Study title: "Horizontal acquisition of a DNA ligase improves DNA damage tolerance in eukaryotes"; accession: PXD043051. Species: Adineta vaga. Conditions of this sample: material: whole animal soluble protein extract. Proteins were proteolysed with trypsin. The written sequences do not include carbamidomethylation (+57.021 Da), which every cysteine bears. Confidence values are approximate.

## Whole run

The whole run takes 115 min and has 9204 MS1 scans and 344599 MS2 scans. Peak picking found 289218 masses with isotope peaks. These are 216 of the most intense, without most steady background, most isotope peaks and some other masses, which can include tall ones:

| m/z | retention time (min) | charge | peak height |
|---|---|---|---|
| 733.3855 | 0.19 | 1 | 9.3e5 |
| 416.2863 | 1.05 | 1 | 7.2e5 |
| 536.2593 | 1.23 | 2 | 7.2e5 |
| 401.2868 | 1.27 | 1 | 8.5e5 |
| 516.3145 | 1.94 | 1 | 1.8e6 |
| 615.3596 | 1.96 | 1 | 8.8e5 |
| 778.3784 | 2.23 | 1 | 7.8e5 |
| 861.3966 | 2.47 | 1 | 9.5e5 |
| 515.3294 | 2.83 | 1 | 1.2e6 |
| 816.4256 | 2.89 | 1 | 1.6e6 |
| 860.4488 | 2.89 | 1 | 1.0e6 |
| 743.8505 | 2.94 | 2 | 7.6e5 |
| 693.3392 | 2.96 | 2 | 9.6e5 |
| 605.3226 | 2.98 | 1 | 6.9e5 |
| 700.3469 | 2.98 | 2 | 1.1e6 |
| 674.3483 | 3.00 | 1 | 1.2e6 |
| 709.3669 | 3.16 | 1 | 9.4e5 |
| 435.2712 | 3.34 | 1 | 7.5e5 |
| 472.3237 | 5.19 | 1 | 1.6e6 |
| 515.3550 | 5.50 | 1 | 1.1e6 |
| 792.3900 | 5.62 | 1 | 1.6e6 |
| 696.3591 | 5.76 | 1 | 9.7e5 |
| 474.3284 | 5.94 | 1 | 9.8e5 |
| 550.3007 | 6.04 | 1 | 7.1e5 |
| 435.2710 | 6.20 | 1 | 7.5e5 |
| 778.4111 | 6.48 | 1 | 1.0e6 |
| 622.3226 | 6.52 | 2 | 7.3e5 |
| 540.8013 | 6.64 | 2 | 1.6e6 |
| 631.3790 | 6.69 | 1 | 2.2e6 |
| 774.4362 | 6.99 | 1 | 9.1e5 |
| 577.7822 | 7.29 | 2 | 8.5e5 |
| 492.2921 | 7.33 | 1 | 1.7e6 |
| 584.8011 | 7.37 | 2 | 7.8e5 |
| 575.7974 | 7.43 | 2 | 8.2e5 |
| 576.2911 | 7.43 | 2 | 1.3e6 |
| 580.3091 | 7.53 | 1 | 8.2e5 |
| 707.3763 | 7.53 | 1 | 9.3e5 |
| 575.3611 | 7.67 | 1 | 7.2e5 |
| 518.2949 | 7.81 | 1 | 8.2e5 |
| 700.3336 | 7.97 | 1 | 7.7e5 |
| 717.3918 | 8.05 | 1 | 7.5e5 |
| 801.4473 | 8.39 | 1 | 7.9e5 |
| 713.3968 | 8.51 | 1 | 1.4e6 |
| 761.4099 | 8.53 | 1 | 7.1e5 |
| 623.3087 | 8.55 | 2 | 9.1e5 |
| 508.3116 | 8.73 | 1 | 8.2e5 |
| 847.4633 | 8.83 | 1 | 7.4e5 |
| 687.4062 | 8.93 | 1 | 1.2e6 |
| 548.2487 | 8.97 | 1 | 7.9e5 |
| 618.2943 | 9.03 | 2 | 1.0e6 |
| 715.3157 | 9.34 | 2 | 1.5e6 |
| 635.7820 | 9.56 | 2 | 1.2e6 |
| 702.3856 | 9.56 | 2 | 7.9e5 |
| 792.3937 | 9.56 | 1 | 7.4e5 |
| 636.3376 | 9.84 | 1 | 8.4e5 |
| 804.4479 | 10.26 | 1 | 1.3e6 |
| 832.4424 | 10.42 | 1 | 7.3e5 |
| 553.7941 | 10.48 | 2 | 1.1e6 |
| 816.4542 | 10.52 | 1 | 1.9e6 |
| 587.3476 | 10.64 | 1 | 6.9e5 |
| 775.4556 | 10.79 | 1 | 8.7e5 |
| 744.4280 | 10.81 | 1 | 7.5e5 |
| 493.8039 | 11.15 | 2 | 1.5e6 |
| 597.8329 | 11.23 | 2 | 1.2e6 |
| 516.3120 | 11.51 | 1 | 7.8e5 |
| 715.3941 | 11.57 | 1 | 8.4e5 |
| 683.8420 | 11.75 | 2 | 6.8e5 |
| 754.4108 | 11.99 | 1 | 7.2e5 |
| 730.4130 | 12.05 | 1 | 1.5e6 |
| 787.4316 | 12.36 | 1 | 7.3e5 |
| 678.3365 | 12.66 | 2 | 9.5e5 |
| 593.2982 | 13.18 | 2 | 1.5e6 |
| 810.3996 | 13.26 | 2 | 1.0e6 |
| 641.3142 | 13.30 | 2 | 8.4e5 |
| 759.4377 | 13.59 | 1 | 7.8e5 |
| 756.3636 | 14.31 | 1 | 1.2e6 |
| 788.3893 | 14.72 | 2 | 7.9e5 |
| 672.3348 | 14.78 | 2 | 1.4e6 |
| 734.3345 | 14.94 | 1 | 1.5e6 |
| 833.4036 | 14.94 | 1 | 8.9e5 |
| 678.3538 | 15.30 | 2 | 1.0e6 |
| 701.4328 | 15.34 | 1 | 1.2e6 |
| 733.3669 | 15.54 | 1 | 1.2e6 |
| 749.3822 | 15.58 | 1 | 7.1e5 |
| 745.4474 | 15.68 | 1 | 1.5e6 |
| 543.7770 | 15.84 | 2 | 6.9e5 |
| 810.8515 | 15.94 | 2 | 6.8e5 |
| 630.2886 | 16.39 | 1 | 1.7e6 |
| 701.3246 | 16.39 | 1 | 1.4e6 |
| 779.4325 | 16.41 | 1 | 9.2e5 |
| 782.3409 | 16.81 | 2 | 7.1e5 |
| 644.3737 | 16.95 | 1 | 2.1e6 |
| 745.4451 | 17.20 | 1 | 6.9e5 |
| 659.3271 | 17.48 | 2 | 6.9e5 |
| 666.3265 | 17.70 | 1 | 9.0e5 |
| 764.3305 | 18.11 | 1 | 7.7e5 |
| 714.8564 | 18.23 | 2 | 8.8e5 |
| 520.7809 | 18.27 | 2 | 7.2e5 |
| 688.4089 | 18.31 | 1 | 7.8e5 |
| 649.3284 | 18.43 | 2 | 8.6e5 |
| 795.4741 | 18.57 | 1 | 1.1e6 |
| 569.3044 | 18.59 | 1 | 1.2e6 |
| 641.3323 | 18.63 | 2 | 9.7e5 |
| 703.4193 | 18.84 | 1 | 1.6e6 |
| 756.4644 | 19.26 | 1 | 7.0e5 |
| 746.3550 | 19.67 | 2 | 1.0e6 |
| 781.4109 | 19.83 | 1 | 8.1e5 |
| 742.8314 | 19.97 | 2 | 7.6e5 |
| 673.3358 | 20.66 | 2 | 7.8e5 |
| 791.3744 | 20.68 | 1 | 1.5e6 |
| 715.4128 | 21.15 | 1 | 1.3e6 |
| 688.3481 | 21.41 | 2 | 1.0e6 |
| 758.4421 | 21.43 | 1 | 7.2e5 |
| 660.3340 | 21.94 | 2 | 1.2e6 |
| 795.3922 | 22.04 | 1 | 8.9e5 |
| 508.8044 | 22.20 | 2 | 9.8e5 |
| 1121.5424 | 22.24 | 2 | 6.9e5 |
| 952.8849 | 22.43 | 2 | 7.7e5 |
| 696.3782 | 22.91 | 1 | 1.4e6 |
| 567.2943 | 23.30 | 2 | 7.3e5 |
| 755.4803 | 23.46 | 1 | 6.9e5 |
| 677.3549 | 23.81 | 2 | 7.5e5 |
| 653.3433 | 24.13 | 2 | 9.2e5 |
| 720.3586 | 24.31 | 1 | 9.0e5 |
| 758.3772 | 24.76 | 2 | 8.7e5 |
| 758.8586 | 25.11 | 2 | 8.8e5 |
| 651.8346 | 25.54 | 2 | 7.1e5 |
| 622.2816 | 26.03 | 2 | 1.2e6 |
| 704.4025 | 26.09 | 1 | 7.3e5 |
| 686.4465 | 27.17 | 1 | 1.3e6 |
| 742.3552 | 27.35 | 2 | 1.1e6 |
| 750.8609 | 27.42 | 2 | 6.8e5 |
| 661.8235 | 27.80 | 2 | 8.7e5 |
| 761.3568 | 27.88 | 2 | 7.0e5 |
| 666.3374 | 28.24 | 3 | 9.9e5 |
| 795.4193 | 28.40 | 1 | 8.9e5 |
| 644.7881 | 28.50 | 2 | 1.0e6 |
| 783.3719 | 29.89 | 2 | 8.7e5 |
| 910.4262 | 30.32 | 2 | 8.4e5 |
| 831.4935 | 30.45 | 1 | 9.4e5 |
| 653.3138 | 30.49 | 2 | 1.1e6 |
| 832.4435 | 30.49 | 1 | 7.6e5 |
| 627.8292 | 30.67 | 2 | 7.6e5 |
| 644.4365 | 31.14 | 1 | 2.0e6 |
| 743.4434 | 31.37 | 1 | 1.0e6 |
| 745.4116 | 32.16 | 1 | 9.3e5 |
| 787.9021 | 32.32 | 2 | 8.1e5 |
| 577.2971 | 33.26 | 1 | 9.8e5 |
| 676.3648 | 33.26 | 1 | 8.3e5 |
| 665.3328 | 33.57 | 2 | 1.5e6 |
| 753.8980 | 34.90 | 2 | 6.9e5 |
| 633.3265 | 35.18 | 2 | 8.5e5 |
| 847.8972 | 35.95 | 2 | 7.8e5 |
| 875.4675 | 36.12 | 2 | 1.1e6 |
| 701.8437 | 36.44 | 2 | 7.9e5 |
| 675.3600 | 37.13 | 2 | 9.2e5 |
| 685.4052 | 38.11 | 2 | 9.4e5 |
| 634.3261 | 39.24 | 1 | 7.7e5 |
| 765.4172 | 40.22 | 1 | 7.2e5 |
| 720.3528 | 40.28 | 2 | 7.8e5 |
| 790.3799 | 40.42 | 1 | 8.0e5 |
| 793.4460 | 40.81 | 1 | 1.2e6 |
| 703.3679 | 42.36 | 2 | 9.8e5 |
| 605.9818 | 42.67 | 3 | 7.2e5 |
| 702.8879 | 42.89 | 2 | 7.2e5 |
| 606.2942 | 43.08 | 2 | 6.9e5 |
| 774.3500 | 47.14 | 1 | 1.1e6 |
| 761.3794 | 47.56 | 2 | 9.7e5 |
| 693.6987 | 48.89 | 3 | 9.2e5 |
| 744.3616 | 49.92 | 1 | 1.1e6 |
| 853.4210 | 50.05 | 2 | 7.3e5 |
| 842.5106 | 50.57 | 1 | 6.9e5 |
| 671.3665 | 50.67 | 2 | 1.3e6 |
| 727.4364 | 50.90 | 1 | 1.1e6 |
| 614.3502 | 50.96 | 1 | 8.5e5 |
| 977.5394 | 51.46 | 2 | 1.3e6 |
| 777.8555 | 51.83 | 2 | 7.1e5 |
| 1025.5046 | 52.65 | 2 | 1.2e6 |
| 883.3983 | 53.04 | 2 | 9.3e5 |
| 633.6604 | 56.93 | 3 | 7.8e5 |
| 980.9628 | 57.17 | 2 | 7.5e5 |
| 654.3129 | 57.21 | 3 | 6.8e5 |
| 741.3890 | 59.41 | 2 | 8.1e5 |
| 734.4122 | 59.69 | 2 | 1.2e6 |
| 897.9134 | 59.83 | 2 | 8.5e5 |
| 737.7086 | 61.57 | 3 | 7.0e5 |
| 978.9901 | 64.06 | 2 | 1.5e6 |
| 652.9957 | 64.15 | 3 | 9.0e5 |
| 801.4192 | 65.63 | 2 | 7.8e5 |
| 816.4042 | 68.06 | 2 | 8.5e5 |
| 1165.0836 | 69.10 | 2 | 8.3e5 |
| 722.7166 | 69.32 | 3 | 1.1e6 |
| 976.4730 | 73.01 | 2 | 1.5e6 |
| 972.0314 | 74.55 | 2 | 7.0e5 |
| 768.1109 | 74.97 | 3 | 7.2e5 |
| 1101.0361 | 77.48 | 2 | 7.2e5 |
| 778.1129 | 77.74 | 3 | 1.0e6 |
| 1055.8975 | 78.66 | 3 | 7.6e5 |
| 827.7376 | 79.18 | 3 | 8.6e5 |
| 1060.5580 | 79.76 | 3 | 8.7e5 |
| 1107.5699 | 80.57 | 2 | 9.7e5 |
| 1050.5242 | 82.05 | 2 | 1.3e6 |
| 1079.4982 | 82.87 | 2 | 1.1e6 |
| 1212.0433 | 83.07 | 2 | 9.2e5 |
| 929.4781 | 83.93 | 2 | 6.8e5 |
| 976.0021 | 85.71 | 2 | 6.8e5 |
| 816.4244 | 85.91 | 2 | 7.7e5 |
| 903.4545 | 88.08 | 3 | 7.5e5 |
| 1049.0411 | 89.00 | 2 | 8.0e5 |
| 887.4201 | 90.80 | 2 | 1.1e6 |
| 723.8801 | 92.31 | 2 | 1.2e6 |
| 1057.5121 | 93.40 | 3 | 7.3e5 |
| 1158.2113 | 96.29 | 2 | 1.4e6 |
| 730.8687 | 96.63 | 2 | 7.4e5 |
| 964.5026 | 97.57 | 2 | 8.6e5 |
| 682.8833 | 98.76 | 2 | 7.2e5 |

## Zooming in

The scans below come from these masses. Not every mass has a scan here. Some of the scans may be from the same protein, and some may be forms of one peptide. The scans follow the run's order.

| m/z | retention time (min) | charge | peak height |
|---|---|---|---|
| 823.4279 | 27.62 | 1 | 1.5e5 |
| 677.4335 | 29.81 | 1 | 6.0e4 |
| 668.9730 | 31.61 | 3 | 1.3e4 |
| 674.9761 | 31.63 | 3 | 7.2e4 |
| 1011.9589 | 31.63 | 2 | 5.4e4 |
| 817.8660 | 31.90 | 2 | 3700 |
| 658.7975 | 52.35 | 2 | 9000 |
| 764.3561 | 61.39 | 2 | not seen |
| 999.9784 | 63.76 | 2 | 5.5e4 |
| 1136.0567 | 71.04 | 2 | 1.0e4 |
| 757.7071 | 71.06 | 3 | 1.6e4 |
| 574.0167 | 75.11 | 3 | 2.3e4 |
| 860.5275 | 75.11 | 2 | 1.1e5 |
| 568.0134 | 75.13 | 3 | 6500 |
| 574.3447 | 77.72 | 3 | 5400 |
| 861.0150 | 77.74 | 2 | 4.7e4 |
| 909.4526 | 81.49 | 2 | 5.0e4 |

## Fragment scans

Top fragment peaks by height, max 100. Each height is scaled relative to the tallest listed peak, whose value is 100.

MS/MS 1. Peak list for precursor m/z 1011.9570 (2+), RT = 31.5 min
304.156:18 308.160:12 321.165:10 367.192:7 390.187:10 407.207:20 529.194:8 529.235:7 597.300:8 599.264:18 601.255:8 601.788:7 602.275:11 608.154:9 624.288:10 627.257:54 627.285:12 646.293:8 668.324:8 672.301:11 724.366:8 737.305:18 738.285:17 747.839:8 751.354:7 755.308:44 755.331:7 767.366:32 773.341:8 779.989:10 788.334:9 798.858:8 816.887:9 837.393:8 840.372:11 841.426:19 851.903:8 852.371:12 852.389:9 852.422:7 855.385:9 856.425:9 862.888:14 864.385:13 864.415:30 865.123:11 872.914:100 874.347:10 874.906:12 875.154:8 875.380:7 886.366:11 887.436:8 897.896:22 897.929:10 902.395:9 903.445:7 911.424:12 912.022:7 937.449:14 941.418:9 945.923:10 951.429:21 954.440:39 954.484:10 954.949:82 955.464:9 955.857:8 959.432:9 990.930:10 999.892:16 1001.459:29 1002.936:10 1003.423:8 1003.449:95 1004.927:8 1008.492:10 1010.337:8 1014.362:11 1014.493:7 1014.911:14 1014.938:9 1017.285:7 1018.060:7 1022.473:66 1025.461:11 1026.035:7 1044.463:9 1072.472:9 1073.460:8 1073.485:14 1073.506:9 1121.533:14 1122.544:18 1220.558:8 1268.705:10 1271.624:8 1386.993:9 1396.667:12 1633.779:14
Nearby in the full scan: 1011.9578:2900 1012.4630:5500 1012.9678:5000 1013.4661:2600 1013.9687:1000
Proposed peptide: DYPNHQFVAGGSTQNTMR
Assignment confidence: 0.99
Matched peaks: 390.187: y3-NH3, 407.207: y3, 624.288: int. PNHQF, 627.257: b5, 737.305: b6-H2O, 738.285: b6-NH3, 755.308: b6, 767.366: y14²⁺, 837.393: y7, 864.385: y16-NH3²⁺, 872.914: y16²⁺, 902.395: b7, 945.923: y17-NH3²⁺, 951.429: y9, 954.440: y17²⁺, 954.949: y17²⁺+i, 1001.459: b8, 1002.936: p-H2O²⁺, 1003.449: p-NH3²⁺, 1022.473: y10, 1072.472: b9, 1121.533: y11, 1122.544: y11+i, 1396.667: y13

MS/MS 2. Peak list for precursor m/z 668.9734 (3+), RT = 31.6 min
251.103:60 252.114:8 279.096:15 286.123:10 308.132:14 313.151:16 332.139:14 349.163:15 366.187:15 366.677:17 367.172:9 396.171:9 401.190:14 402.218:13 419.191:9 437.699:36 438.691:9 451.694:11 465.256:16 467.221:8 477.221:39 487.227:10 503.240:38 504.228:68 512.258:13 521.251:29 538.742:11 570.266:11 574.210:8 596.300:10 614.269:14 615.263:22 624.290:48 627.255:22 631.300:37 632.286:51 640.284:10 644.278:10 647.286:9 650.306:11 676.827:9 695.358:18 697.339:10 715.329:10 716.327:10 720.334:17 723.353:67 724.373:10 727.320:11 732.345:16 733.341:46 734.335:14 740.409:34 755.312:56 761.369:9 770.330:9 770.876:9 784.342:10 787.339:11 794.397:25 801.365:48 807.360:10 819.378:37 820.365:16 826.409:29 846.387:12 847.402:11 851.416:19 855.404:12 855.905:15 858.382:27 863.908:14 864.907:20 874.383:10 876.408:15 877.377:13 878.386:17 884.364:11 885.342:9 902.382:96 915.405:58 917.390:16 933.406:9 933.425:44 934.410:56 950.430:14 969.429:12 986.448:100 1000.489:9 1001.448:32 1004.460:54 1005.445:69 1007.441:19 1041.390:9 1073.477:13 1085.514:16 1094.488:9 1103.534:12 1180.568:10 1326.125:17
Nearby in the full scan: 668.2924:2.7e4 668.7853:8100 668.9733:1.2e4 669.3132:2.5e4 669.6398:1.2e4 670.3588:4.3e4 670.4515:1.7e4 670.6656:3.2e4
Proposed peptide: no peptide assigned

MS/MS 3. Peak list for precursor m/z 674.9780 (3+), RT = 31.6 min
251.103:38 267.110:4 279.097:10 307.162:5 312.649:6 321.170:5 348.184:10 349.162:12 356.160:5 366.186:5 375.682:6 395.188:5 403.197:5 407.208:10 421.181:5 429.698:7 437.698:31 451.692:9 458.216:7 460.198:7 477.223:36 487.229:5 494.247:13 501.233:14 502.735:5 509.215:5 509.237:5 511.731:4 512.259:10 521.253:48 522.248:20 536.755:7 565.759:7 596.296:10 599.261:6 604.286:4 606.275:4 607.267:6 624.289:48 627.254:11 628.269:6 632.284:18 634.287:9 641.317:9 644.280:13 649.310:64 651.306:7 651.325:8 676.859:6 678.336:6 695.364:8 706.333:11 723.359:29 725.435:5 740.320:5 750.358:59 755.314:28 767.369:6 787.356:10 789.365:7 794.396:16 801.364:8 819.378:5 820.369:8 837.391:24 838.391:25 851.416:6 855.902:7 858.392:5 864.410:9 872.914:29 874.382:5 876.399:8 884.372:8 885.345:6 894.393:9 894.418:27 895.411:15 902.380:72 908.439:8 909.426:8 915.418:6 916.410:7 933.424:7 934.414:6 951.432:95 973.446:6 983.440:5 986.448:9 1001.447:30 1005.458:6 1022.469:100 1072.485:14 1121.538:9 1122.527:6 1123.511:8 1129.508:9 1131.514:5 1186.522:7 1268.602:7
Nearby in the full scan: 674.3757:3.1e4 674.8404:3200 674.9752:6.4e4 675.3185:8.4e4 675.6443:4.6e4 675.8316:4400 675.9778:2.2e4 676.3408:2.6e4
The same neutral mass as scan 1, at another charge and at about the same time. Shared peaks include that scan's b9, y3, y7, y9, y10, y11, y14²⁺ and y16²⁺.
Proposed peptide: DYPNHQFVAGGSTQNTMR
Assignment confidence: 0.99
Matched peaks: 251.103: a2, 279.097: b2, 349.162: int. PNH, 375.682: y6²⁺, 407.208: y3, 451.692: b7²⁺, 477.223: int. PNHQ, 501.233: b8²⁺, 502.735: y10-H2O²⁺, 512.259: int. HQFV, 521.253: y4, 599.261: a5, 624.289: int. PNHQF, 627.254: b5, 632.284: y5-NH3, 649.310: y5, 723.359: int. PNHQFV, 750.358: y6, 755.314: b6, 767.369: y14²⁺, 819.378: y7-H2O, 820.369: y7-NH3, 837.391: y7, 838.391: y7+i, 864.410: y16-NH3²⁺, 872.914: y16²⁺, 874.382: a7, 876.399: y8-H2O, 884.372: b7-H2O, 885.345: b7-NH3, 894.418: y8, 902.380: b7, 933.424: y9-H2O, 934.414: y9-NH3, 951.432: y9, 983.440: b8-H2O, 1001.447: b8, 1022.469: y10, 1072.485: b9, 1121.538: y11, 1129.508: b10, 1186.522: b11, 1268.602: y12

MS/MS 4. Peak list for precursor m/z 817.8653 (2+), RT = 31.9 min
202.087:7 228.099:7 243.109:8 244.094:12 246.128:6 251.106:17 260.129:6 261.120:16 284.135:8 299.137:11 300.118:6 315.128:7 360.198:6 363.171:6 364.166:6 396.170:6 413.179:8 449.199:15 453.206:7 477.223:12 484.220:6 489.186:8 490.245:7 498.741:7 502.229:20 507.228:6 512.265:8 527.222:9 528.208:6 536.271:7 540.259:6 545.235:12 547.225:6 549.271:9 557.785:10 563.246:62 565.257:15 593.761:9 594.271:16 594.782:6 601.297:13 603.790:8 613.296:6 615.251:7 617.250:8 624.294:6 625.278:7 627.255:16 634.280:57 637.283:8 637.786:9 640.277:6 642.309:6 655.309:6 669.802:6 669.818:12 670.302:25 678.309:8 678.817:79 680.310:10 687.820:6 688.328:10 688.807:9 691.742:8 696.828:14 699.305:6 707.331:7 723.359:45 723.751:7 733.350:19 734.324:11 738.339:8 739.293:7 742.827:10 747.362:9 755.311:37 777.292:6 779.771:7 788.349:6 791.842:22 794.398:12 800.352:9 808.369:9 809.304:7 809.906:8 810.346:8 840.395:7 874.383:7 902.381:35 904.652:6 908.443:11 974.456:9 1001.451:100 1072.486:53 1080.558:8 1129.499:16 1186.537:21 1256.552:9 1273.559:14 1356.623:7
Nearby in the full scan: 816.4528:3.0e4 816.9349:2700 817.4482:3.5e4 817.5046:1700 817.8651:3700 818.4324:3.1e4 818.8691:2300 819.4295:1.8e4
Relative to scan 1, the neutral mass is about 388.18 Da lighter. Shared peaks include that scan's b5, b6, b7, b8 and b9. Shifted by that mass, divided by the ion's charge: scan 1's y7 to 449.199 (y4 here), y9 to 563.246 (y6 here), y10 to 634.280 (y7 here), y11 to 733.350 (y8 here), y16²⁺ to 678.817 (y13²⁺ here).
Proposed peptide: DYPNHQFVAGGSTQN
Assignment confidence: 0.99
Matched peaks: 243.109: y2-H2O, 244.094: y2-NH3, 251.106: a2, 261.120: y2, 449.199: y4, 477.223: int. PNHQ, 512.265: int. HQFV, 545.235: y6-H2O, 563.246: y6, 565.257: b10²⁺, 593.761: b11²⁺, 617.250: y7-NH3, 624.294: int. PNHQF, 627.255: b5, 634.280: y7, 637.283: b12²⁺, 637.786: b12²⁺+i, 669.818: y13-H2O²⁺, 670.302: y13-NH3²⁺, 678.817: y13²⁺, 723.359: int. PNHQFV, 733.350: y8, 742.827: b14-H2O²⁺, 755.311: b6, 874.383: a7, 902.381: b7, 1001.451: b8, 1072.486: b9, 1129.499: b10, 1186.537: b11, 1273.559: b12, 1356.623: y13

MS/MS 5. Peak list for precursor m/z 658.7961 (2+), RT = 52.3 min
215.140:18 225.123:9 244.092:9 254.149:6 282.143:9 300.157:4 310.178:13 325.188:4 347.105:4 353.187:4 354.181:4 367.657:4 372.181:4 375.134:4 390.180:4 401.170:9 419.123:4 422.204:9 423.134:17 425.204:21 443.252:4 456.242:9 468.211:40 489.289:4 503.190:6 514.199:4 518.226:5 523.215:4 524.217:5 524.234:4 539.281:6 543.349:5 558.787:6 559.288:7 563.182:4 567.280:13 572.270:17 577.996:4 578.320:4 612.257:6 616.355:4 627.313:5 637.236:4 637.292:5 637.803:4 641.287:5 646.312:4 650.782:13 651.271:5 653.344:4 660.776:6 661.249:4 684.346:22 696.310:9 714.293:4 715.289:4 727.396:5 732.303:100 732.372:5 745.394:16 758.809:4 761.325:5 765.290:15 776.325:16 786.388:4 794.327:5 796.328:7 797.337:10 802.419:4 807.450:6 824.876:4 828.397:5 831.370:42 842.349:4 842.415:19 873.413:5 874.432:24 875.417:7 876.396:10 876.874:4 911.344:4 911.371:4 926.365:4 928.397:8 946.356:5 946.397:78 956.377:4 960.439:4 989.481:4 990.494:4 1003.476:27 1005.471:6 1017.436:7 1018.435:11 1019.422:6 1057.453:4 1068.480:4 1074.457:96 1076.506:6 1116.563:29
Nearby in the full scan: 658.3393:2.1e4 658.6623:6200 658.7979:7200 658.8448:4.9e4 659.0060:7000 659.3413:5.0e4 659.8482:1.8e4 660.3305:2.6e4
Proposed peptide: ELGADVCFDYK
Assignment confidence: 0.99
Matched peaks: 215.140: a2, 225.123: b2-H2O, 244.092: int. GAD, 282.143: b3-H2O, 300.157: b3, 310.178: y2, 375.134: int. DVC, 423.134: int. CFD, 425.204: y3, 468.211: b5-H2O, 567.280: b6-H2O, 572.270: y4, 714.293: y5-H2O, 732.303: y5, 831.370: y6, 928.397: y7-H2O, 946.397: y7, 1017.436: y8, 1074.457: y9
Probably mixed in: SILEEECIVPK/2 at m/z 658.84, with 443.252: b4, 745.394: y6, 874.432: y7, 1003.476: y8, 1116.563: y9

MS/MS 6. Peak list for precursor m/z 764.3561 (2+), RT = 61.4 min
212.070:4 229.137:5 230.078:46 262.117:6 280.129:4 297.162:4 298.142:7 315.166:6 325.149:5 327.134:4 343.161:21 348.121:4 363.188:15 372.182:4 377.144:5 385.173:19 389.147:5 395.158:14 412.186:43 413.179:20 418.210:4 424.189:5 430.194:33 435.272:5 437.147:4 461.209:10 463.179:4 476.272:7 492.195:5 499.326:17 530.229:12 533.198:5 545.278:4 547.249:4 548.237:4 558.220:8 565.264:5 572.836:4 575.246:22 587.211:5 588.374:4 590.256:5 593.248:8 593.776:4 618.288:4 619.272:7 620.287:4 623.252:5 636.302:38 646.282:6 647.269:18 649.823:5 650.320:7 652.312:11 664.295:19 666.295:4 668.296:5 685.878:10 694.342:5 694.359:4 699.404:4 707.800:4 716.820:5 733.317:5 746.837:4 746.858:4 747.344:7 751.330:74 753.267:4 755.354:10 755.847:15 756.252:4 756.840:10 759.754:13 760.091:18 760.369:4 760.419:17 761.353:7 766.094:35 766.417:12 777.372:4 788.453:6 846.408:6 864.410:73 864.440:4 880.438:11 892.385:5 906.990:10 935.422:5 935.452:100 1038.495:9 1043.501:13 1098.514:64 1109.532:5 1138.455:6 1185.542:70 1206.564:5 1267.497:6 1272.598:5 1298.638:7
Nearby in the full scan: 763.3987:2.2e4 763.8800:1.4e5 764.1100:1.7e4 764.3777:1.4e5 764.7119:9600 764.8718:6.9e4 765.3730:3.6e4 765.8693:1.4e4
Proposed peptide: DNLSYALDCISEK
Assignment confidence: 0.50
Not ruled out: DNLSYAIDCISEK [0.50]
Matched peaks, assuming the first: 212.070: b2-H2O, 230.078: b2, 315.166: a3, 325.149: b3-H2O, 343.161: b3, 363.188: y3, 389.147: int. LDC, 412.186: b4-H2O, 430.194: b4, 476.272: y4, 575.246: b5-H2O, 618.288: y5-H2O, 619.272: y5-NH3, 636.302: y5, 646.282: b6-H2O, 647.269: b6-NH3, 649.823: y11²⁺, 650.320: y11²⁺+i, 664.295: b6, 733.317: y6-H2O, 751.330: y6, 755.354: p-H2O²⁺, 755.847: p-NH3²⁺, 777.372: b7, 846.408: y7-H2O, 864.410: y7, 935.452: y8, 1098.514: y9, 1185.542: y10, 1298.638: y11

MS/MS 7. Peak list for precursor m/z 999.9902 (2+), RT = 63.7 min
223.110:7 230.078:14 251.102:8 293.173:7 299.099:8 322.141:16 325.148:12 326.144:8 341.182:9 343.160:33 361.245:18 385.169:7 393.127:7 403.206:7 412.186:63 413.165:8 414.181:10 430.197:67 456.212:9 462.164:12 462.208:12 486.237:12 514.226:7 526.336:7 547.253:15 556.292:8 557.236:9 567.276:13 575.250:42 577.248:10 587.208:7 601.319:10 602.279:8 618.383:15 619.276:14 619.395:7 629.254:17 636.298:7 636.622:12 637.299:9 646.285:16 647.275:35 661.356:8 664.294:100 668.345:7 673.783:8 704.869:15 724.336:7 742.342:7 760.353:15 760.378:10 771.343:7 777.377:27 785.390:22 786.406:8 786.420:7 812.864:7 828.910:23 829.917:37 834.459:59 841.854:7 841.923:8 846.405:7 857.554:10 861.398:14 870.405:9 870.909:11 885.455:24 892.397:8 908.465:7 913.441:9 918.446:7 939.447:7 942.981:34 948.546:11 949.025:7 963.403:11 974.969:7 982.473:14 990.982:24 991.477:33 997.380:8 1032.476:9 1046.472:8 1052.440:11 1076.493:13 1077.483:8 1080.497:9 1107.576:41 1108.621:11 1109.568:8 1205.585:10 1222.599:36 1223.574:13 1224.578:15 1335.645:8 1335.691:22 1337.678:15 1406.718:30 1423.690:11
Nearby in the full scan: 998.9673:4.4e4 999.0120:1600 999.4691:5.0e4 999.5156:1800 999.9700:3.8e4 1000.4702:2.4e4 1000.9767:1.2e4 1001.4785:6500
Proposed peptide: DNLSYALDCISEKETIK
Assignment confidence: 0.99
Matched peaks: 223.110: int. SY-CO, 230.078: b2, 251.102: int. SY, 322.141: int. SYA, 325.148: b3-H2O, 343.160: b3, 361.245: y3, 412.186: b4-H2O, 413.165: b4-NH3, 430.197: b4, 575.250: b5-H2O, 618.383: y5, 636.298: a6, 646.285: b6-H2O, 647.275: b6-NH3, 664.294: b6, 668.345: y11²⁺, 760.353: b7-NH3, 777.377: b7, 785.390: y13²⁺, 828.910: y14²⁺, 834.459: y7, 861.398: b15-H2O²⁺, 870.405: b15²⁺, 870.909: b15²⁺+i, 885.455: y15²⁺, 892.397: b8, 990.982: p-H2O²⁺, 991.477: p-NH3²⁺, 1052.440: b9, 1107.576: y9, 1205.585: y10-NH3, 1222.599: y10, 1335.691: y11, 1406.718: y12

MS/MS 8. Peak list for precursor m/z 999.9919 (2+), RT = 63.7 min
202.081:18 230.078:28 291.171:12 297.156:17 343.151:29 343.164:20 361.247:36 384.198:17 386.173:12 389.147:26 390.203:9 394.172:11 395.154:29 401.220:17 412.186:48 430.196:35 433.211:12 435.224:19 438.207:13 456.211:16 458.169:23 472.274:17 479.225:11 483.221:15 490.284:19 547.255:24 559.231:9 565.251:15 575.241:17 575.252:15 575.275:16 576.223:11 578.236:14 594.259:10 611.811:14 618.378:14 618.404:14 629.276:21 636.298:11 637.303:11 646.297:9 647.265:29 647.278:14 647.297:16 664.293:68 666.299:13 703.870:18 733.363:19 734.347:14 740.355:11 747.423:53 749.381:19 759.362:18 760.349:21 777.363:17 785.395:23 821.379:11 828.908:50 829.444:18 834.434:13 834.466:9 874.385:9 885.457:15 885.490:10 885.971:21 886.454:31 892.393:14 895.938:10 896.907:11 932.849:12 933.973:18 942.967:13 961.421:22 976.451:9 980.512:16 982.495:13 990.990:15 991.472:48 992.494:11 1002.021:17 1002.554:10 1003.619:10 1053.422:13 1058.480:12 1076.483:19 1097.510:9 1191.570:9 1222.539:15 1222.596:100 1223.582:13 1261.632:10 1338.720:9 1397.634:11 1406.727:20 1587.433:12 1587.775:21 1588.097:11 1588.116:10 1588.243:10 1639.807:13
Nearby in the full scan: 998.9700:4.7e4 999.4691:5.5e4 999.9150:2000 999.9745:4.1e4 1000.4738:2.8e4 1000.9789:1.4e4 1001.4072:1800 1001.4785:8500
The same precursor as scan 7 and at about the same time. Recurring here: scan 7's y3, y5, y7, y10, y12, y13²⁺, y14²⁺ and y15²⁺.
Proposed peptide: DNLSYALDCISEKETIK
Assignment confidence: 0.99
Matched peaks: 202.081: a2, 230.078: b2, 343.164: b3, 361.247: y3, 389.147: int. LDC, 412.186: b4-H2O, 430.196: b4, 435.224: int. LSYA, 472.274: y4-H2O, 490.284: y4, 575.241: b5-H2O, 576.223: b5-NH3, 611.811: y10²⁺, 618.378: y5, 636.298: a6, 647.265: b6-NH3, 664.293: b6, 703.870: y12²⁺, 747.423: y6, 749.381: a7, 759.362: b7-H2O, 760.349: b7-NH3, 777.363: b7, 785.395: y13²⁺, 828.908: y14²⁺, 834.466: y7, 874.385: b8-H2O, 885.457: y15²⁺, 892.393: b8, 933.973: y16-NH3²⁺, 990.990: p-H2O²⁺, 991.472: p-NH3²⁺, 1222.596: y10, 1406.727: y12, 1639.807: y14-NH3

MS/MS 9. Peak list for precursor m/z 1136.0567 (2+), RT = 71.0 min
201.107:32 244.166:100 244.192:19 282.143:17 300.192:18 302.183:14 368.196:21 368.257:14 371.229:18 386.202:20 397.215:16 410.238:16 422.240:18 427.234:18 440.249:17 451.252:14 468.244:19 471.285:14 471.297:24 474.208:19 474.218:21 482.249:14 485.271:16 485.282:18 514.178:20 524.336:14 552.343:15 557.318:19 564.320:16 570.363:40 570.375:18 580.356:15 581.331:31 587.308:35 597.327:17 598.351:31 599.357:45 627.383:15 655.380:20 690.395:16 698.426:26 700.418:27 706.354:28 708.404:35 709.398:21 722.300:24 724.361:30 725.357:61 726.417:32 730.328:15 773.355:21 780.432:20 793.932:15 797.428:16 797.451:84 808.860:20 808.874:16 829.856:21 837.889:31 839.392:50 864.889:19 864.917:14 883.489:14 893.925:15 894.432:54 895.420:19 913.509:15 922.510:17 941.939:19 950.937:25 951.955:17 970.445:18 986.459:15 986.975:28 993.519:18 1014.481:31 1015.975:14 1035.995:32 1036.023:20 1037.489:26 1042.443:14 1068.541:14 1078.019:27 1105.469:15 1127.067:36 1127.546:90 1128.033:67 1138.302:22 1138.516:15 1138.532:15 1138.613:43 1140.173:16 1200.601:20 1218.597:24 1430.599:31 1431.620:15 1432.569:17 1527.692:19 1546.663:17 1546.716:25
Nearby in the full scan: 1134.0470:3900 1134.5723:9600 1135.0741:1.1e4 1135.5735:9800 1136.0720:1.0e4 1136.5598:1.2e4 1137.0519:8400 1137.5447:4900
Proposed peptide: SLVANLGAANCFTIDHLDDPK
Assignment confidence: 0.99
Matched peaks: 244.166: y2, 300.192: b3, 371.229: b4, 468.244: b5-NH3, 474.218: y4, 485.271: b5, 570.363: a6, 581.331: b6-NH3, 587.308: y5, 598.351: b6, 627.383: a7, 655.380: b7, 706.354: y6-H2O, 708.404: b8-H2O, 709.398: b8-NH3, 724.361: y6, 726.417: b8, 773.355: y13²⁺, 780.432: b9-NH3, 797.451: b9, 808.874: y14²⁺, 839.392: y7, 893.925: y16²⁺, 941.939: y17-H2O²⁺, 950.937: y17²⁺, 986.459: y18²⁺, 1014.481: b19²⁺, 1035.995: y19²⁺, 1127.067: p-H2O²⁺, 1127.546: p-NH3²⁺, 1200.601: y10, 1218.597: b12, 1527.692: y13-H2O

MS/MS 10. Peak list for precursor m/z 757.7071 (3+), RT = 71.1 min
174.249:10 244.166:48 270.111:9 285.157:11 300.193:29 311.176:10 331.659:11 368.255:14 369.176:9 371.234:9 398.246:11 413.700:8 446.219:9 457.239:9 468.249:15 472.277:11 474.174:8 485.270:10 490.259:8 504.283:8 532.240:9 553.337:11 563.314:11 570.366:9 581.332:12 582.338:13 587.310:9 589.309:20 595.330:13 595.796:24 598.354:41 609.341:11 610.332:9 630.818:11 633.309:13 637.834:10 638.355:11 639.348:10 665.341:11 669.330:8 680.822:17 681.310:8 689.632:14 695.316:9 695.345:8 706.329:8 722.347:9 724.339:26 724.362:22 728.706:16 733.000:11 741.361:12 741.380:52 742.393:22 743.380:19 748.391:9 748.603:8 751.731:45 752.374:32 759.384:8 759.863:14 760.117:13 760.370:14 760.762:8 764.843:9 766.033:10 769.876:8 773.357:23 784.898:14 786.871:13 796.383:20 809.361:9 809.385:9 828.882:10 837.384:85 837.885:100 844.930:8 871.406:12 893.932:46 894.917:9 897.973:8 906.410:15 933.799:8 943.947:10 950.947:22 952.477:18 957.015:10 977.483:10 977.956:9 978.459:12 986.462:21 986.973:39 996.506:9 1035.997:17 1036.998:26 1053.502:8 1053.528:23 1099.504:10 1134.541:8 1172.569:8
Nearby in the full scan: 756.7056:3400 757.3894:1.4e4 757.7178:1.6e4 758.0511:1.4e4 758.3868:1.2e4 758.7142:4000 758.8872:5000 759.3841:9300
Same neutral mass as scan 9, at another charge and at about the same time. Shared peaks include scan 9's y2, y5, y6, y13²⁺, y16²⁺, y17²⁺, y18²⁺ and y19²⁺.
Proposed peptide: SLVANLGAANCFTIDHLDDPK
Assignment confidence: 0.99
Matched peaks: 244.166: y2, 285.157: int. VAN, 300.193: b3, 371.234: b4, 468.249: b5-NH3, 485.270: b5, 570.366: a6, 581.332: b6-NH3, 587.310: y5, 598.354: b6, 638.355: b7-NH3, 680.822: y11²⁺, 724.362: y6, 764.843: y13-NH3²⁺, 773.357: y13²⁺, 828.882: y15-NH3²⁺, 837.384: y15²⁺, 837.885: y15²⁺+i, 893.932: y16²⁺, 950.947: y17²⁺, 952.477: y8, 977.956: y18-NH3²⁺, 978.459: y18-NH3²⁺+i, 986.462: y18²⁺, 1035.997: y19²⁺, 1053.502: b11-H2O, 1053.528: y9

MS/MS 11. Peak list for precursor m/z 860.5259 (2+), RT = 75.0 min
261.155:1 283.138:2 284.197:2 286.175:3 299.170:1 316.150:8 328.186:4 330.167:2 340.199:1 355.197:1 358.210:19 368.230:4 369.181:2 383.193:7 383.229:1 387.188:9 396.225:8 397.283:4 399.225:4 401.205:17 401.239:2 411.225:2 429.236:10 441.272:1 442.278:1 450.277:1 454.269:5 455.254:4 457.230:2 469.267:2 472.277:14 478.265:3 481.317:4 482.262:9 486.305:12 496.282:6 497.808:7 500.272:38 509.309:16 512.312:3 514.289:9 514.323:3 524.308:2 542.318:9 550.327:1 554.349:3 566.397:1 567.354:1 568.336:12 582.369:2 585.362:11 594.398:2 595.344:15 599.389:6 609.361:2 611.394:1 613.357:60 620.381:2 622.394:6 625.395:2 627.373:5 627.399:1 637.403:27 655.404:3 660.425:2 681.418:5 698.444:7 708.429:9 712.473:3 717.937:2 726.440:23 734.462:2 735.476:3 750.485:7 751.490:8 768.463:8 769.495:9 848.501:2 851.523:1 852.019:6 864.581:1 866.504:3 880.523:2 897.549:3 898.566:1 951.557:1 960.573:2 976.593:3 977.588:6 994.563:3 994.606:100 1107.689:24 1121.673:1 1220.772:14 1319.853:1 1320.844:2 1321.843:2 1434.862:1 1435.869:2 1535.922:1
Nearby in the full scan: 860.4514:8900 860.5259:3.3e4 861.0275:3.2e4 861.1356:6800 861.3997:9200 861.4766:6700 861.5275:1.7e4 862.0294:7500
Proposed peptide: ALTDVLLPQGLLKPNK
Assignment confidence: 0.99
Matched peaks: 261.155: y2, 284.197: int. GLL, 286.175: b3, 299.170: int. QGL, 316.150: int. TDV, 328.186: int. DVL, 330.167: int. LTD, 340.199: y3-H2O, 358.210: y3, 383.193: b4-H2O, 396.225: int. LPQG, 401.205: b4, 429.236: int. LTDV, 441.272: int. DVLL, 472.277: a5, 482.262: b5-H2O, 486.305: y4, 497.808: y9²⁺, 500.272: b5, 509.309: int. PQGLL, 554.349: y10²⁺, 582.369: y5-NH3, 585.362: a6, 595.344: b6-H2O, 599.389: y5, 613.357: b6, 637.403: int. PQGLLK, 660.425: y12²⁺, 698.444: a7, 708.429: b7-H2O, 712.473: y6, 717.937: y13²⁺, 726.440: b7, 768.463: y14²⁺, 769.495: y7, 851.523: p-H2O²⁺, 852.019: p-NH3²⁺, 880.523: y8-NH3, 897.549: y8, 951.557: b9, 977.588: y9-NH3, 994.606: y9, 1107.689: y10, 1121.673: b11, 1220.772: y11, 1319.853: y12, 1434.862: y13, 1435.869: y13+i, 1535.922: y14

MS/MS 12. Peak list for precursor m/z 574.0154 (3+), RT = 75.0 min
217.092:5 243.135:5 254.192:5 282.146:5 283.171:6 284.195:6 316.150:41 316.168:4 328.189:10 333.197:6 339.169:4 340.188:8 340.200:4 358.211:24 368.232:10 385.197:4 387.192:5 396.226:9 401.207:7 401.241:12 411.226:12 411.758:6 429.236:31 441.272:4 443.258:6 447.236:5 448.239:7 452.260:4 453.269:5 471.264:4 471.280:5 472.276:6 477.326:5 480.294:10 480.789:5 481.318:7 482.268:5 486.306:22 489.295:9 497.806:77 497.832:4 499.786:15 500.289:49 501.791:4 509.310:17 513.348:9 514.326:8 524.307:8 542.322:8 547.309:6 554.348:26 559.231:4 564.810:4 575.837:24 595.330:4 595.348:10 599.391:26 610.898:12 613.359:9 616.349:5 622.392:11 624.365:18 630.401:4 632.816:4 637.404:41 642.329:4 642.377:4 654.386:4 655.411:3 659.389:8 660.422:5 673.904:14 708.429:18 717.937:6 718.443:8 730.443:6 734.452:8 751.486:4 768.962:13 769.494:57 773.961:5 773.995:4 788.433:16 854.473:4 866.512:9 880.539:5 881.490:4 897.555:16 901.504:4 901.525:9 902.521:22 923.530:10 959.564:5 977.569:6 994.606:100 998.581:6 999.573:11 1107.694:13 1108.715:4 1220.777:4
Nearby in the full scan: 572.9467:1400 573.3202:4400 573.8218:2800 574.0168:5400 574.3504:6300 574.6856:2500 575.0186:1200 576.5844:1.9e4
Same neutral mass as scan 11, at another charge and at about the same time. Recurring here: scan 11's y8, y9, y9²⁺, y10, y10²⁺, y11, y12²⁺ and y13²⁺.
Proposed peptide: ALTDVLLPQGLLKPNK
Assignment confidence: 0.99
Matched peaks: 316.150: int. TDV, 328.189: int. DVL, 340.200: y3-H2O, 358.211: y3, 396.226: int. LPQG, 401.207: b4, 429.236: int. LTDV, 441.272: int. DVLL, 482.268: b5-H2O, 486.306: y4, 489.295: y9-NH3²⁺, 497.806: y9²⁺, 509.310: int. PQGLL, 554.348: y10²⁺, 595.348: b6-H2O, 599.391: y5, 610.898: y11²⁺, 613.359: b6, 637.404: int. PQGLLK, 660.422: y12²⁺, 708.429: b7-H2O, 717.937: y13²⁺, 718.443: y13²⁺+i, 730.443: b14²⁺, 769.494: y7, 880.539: y8-NH3, 897.555: y8, 977.569: y9-NH3, 994.606: y9, 1107.694: y10, 1220.777: y11

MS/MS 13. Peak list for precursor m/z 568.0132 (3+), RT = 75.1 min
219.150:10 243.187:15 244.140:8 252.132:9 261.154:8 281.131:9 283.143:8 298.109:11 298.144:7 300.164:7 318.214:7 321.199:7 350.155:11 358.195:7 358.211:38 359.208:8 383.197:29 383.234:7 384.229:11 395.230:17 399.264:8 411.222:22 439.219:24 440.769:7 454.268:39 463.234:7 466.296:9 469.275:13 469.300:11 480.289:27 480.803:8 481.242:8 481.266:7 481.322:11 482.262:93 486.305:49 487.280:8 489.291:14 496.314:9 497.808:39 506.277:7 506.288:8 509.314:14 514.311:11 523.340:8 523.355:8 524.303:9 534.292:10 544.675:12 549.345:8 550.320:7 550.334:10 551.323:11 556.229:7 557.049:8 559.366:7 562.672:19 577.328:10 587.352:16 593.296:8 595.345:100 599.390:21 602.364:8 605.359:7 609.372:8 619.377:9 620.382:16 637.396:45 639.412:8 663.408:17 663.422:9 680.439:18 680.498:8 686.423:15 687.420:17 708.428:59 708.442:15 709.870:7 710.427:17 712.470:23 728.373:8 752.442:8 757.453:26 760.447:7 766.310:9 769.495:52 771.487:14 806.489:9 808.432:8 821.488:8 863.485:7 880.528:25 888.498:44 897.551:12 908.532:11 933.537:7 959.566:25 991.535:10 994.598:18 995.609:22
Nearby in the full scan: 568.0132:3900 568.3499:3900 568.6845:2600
Relative to scan 12, the neutral mass is about 18.01 Da lighter. Recurring here: scan 12's y3, y4, y5, y7, y8, y9 and y9²⁺. Moved by the same mass: that scan's b4 to 383.197, b6 to 595.345.
Proposed peptide: ALT[Dehydrated]DVLLPQGLLKPNK
Assignment confidence: 0.55
Not ruled out: ALTD[Dehydrated]VLLPQGLLKPNK [0.30]
Matched peaks, assuming the first: 261.154: y2, 358.211: y3, 383.197: b4, 411.222: int. LT[Dehydrated]DV, 440.769: y8-NH3²⁺, 454.268: a5, 469.275: y4-NH3, 482.262: b5, 486.305: y4, 489.291: y9-NH3²⁺, 497.808: y9²⁺, 577.328: b6-H2O, 595.345: b6, 599.390: y5, 680.439: a7, 708.428: b7, 712.470: y6, 769.495: y7, 880.528: y8-NH3, 897.551: y8, 933.537: b9, 994.598: y9, 995.609: y9+i

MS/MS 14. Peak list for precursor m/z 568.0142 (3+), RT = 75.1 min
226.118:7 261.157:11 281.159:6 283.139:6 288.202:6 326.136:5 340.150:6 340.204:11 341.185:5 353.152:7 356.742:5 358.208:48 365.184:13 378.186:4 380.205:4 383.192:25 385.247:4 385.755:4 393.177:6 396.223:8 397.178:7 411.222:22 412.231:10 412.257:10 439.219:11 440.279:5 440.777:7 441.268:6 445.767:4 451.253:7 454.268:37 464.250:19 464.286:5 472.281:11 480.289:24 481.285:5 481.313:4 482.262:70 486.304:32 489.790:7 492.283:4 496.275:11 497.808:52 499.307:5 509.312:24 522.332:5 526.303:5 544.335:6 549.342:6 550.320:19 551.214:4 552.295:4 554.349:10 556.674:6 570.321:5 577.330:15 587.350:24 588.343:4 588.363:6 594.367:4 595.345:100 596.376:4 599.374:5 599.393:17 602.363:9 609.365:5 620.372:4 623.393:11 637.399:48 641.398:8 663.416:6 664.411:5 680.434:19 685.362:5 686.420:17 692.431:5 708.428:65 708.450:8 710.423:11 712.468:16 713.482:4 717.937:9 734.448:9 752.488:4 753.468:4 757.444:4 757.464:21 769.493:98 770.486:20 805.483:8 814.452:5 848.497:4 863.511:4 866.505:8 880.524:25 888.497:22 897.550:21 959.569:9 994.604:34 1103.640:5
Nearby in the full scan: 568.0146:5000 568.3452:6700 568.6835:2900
Against scan 12, the neutral mass is about 18.00 Da lighter. Recurring here: that scan's y4, y5, y7, y8, y9, y9²⁺, y10²⁺ and y13²⁺. Moved by the same mass: scan 12's b6 to 595.345.
Proposed peptide: ALT[Dehydrated]DVLLPQGLLKPNK
Assignment confidence: 0.80
Not ruled out: ALTD[Dehydrated]VLLPQGLLKPNK [0.05]
Matched peaks, assuming the first: 226.118: int. PQ, 261.157: y2, 283.139: int. PQG, 341.185: y3-NH3, 356.742: y6²⁺, 358.208: y3, 365.184: b4-H2O, 383.192: b4, 385.247: y7²⁺, 396.223: int. LPQG, 411.222: int. LT[Dehydrated]DV, 412.257: int. QGLL, 441.268: int. DVLL, 454.268: a5, 464.250: b5-H2O, 482.262: b5, 486.304: y4, 497.808: y9²⁺, 509.312: int. PQGLL, 544.335: y15³⁺, 554.349: y10²⁺, 577.330: b6-H2O, 595.345: b6, 599.393: y5, 637.399: int. PQGLLK, 664.411: b13-NH3²⁺, 680.434: a7, 708.428: b7, 712.468: y6, 717.937: y13²⁺, 769.493: y7, 805.483: b8, 880.524: y8-NH3, 897.550: y8, 994.604: y9, 1103.640: b11

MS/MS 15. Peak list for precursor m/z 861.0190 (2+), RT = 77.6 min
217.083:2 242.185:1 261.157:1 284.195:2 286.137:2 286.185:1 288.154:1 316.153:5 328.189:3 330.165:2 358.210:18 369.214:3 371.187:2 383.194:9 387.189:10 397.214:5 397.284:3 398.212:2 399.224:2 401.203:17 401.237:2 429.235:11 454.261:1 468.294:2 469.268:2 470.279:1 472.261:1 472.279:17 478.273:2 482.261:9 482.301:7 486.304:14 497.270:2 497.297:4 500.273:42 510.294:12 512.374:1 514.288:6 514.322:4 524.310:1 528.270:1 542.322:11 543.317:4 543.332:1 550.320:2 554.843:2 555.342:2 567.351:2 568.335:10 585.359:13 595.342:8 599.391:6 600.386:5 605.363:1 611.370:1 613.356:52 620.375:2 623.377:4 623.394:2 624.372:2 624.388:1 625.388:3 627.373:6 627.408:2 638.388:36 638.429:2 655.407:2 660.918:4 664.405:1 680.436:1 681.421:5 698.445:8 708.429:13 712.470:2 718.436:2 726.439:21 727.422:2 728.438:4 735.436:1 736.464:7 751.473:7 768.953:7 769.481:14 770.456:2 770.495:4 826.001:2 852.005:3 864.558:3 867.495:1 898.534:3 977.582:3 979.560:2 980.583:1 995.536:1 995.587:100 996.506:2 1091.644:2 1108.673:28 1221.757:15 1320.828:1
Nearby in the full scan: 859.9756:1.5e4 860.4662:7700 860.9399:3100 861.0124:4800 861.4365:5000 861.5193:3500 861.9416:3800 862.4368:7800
Relative to scan 11, the neutral mass is about 0.99 Da heavier. Recurring here: scan 11's b5, b6, b7, y2, y3, y4, y5 and y6. Moved by the same mass, divided by the ion's charge: scan 11's y8 to 898.534, y9 to 995.587, y10 to 1108.673, y10²⁺ to 554.843, y11 to 1221.757.
Proposed peptide: ALTDVLLPQ[Deamidated]GLLKPNK
Assignment confidence: 0.99
Matched peaks: 217.083: int. TD, 242.185: int. LK, 261.157: y2, 284.195: int. GLL, 316.153: int. TDV, 328.189: int. DVL, 330.165: int. LTD, 358.210: y3, 383.194: b4-H2O, 401.203: b4, 429.235: int. LTDV, 468.294: y4-H2O, 472.279: a5, 482.261: b5-H2O, 486.304: y4, 500.273: b5, 510.294: int. PQ[Deamidated]GLL, 554.843: y10²⁺, 585.359: a6, 595.342: b6-H2O, 599.391: y5, 613.356: b6, 638.388: int. PQ[Deamidated]GLLK, 660.918: y12²⁺, 698.445: a7, 708.429: b7-H2O, 712.470: y6, 718.436: y13²⁺, 726.439: b7, 768.953: y14²⁺, 852.005: p-H2O²⁺, 898.534: y8, 995.587: y9, 1091.644: y10-NH3, 1108.673: y10, 1221.757: y11, 1320.828: y12

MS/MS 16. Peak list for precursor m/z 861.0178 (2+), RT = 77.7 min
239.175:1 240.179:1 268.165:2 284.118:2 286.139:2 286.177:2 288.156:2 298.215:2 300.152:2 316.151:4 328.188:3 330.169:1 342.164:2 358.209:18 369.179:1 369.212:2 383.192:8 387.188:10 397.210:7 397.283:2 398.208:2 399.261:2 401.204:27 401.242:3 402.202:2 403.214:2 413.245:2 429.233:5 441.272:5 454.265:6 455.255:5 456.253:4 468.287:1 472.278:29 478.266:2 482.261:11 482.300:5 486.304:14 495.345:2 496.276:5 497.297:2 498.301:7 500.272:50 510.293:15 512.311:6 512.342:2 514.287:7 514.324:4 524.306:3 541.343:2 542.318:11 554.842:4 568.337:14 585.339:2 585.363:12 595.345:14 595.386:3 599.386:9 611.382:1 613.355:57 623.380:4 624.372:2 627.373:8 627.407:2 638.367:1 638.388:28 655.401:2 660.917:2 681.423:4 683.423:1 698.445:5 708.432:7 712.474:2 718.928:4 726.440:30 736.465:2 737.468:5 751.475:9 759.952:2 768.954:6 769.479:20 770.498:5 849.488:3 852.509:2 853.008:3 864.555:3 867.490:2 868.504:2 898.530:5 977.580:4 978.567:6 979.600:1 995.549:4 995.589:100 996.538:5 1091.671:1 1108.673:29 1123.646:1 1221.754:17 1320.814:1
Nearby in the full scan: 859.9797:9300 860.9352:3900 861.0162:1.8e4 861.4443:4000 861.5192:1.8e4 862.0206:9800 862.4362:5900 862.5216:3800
The same precursor as scan 15 and at about the same time. Recurring here: scan 15's y8, y9, y10, y10²⁺, y11, y12, y12²⁺ and y14²⁺.
Proposed peptide: ALTDVLLPQ[Deamidated]GLLKPNK
Assignment confidence: 0.95
Matched peaks: 268.165: b3-H2O, 286.177: b3, 316.151: int. TDV, 328.188: int. DVL, 330.169: int. LTD, 358.209: y3, 383.192: b4-H2O, 397.210: int. LPQ[Deamidated]G, 401.204: b4, 429.233: int. LTDV, 441.272: int. DVLL, 472.278: a5, 482.261: b5-H2O, 486.304: y4, 498.301: y9²⁺, 500.272: b5, 510.293: int. PQ[Deamidated]GLL, 554.842: y10²⁺, 585.363: a6, 595.345: b6-H2O, 599.386: y5, 611.382: y11²⁺, 613.355: b6, 638.388: int. PQ[Deamidated]GLLK, 660.917: y12²⁺, 698.445: a7, 708.432: b7-H2O, 712.474: y6, 726.440: b7, 759.952: y14-H2O²⁺, 768.954: y14²⁺, 852.509: p-NH3²⁺, 853.008: p-NH3²⁺+i, 898.530: y8, 978.567: y9-NH3, 995.589: y9, 1108.673: y10, 1221.754: y11, 1320.814: y12

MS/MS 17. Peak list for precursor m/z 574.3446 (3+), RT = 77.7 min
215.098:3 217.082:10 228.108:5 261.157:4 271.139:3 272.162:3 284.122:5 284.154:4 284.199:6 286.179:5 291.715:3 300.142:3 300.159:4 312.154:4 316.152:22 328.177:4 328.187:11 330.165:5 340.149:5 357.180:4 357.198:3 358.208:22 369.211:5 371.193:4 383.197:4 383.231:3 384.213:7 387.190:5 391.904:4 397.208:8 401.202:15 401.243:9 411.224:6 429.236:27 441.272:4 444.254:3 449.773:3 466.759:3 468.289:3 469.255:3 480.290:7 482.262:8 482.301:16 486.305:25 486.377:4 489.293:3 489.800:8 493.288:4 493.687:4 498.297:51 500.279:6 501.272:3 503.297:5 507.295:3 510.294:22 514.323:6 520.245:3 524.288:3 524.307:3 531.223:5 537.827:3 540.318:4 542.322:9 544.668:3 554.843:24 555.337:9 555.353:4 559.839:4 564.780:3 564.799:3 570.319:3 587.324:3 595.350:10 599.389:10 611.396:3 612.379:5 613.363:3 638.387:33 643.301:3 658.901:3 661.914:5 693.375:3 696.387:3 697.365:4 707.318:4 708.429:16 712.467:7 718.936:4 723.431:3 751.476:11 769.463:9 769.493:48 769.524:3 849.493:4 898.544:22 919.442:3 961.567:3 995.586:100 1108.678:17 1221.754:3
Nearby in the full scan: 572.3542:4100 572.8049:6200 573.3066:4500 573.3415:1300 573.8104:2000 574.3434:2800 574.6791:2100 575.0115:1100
The same neutral mass as scan 16, in a different charge state and at about the same time. The peaks in common include that scan's y5, y6, y8, y9, y9²⁺, y10, y10²⁺ and y11.
Proposed peptide: ALTDVLLPQ[Deamidated]GLLKPNK
Assignment confidence: 0.99
Matched peaks: 217.082: int. TD, 261.157: y2, 284.199: int. GLL, 286.179: b3, 300.159: int. Q[Deamidated]GL, 312.154: int. LTD-H2O, 316.152: int. TDV, 328.187: int. DVL, 330.165: int. LTD, 358.208: y3, 383.197: b4-H2O, 397.208: int. LPQ[Deamidated]G, 401.202: b4, 429.236: int. LTDV, 441.272: int. DVLL, 449.773: y8²⁺, 482.262: b5-H2O, 486.305: y4, 498.297: y9²⁺, 500.279: b5, 510.294: int. PQ[Deamidated]GLL, 554.843: y10²⁺, 595.350: b6-H2O, 599.389: y5, 613.363: b6, 638.387: int. PQ[Deamidated]GLLK, 708.429: b7-H2O, 712.467: y6, 769.493: y7, 898.544: y8, 995.586: y9, 1108.678: y10, 1221.754: y11

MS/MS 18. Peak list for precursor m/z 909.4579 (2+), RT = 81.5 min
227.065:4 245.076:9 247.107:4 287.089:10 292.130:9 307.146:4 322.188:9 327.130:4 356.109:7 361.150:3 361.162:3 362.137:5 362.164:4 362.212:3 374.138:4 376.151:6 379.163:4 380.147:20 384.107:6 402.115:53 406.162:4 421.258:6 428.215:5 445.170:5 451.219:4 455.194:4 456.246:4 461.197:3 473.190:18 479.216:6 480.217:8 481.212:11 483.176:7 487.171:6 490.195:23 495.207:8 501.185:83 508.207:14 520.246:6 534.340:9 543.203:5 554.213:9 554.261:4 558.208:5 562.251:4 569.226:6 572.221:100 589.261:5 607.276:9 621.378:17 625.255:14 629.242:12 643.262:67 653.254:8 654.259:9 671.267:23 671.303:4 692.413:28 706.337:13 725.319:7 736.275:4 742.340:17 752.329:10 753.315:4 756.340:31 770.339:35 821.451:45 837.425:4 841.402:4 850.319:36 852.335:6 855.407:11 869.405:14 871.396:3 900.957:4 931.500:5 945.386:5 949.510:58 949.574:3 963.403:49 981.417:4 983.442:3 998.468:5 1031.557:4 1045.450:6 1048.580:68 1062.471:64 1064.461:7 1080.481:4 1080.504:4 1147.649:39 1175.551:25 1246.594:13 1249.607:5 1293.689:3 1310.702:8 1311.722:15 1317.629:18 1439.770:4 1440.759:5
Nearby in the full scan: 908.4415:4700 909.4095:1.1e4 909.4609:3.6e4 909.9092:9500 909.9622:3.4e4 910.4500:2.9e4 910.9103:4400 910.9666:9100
Proposed peptide: GSFSEYVVQEASLVFR
Assignment confidence: 0.50
Not ruled out: GAYSEYVVQEASLVFR [0.40]
Matched peaks, assuming the first: 292.130: b3, 322.188: y2, 361.150: b4-H2O, 362.137: int. SEY-H2O, 379.163: b4, 380.147: int. SEY, 421.258: y3, 428.215: int. VQEA, 456.246: int. VVQE, 479.216: int. SEYV, 490.195: b5-H2O, 508.207: b5, 534.340: y4, 621.378: y5, 653.254: b6-H2O, 671.267: b6, 692.413: y6, 742.340: a7, 752.329: b7-H2O, 770.339: b7, 821.451: y7, 837.425: y14²⁺, 869.405: b8, 900.957: p-NH3²⁺, 931.500: y8-H2O, 949.510: y8, 1031.557: y9-NH3, 1048.580: y9, 1147.649: y10, 1293.689: y11-NH3, 1310.702: y11, 1439.770: y12

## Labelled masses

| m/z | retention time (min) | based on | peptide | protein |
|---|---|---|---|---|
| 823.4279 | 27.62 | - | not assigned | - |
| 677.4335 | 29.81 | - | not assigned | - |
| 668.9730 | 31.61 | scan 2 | not assigned | - |
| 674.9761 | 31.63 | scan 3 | DYPNHQFVAGGSTQNTMR | Adenosine kinase (A0A813Z598) |
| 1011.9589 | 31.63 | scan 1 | DYPNHQFVAGGSTQNTMR | Adenosine kinase (A0A813Z598) |
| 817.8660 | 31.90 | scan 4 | DYPNHQFVAGGSTQN | Adenosine kinase (A0A813Z598) |
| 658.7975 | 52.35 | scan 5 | ELGADVCFDYK | Enoyl reductase (ER) domain-containing protein (A0A814F4N4) |
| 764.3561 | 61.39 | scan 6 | DNLSYALDCISEK (I or L uncertain) | Enoyl reductase (ER) domain-containing protein (A0A814F4N4) |
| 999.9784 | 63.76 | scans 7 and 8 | DNLSYALDCISEKETIK | Enoyl reductase (ER) domain-containing protein (A0A814F4N4) |
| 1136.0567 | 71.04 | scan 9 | SLVANLGAANCFTIDHLDDPK | Adenosine kinase (A0A813Z598) |
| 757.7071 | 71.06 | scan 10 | SLVANLGAANCFTIDHLDDPK | Adenosine kinase (A0A813Z598) |
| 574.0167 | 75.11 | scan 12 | ALTDVLLPQGLLKPNK | Enoyl reductase (ER) domain-containing protein (A0A814F4N4) |
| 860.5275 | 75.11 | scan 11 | ALTDVLLPQGLLKPNK | Enoyl reductase (ER) domain-containing protein (A0A814F4N4) |
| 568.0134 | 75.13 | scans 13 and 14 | ALT[Dehydrated]DVLLPQGLLKPNK (site uncertain) | Enoyl reductase (ER) domain-containing protein (A0A814F4N4) |
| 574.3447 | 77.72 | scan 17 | ALTDVLLPQ[Deamidated]GLLKPNK | Enoyl reductase (ER) domain-containing protein (A0A814F4N4) |
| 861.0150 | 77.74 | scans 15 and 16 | ALTDVLLPQ[Deamidated]GLLKPNK | Enoyl reductase (ER) domain-containing protein (A0A814F4N4) |
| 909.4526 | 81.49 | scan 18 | GSFSEYVVQEASLVFR (uncertain) | - |

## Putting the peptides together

- Scans 1, 3, 4, 9 and 10: 3 peptides of Adenosine kinase (EDS130_LOCUS9456, A0A813Z598, Adineta ricciae). These scans cover residues 64-81 and 146-166 of its 1097 residues.
- Scans 5, 6, 7, 8, 11, 12, 13, 14, 15, 16 and 17: 4 peptides of Enoyl reductase (ER) domain-containing protein (EDS130_LOCUS13721, A0A814F4N4, Adineta ricciae). These scans cover residues 453-463, 477-493 and 559-574 of its 609 residues.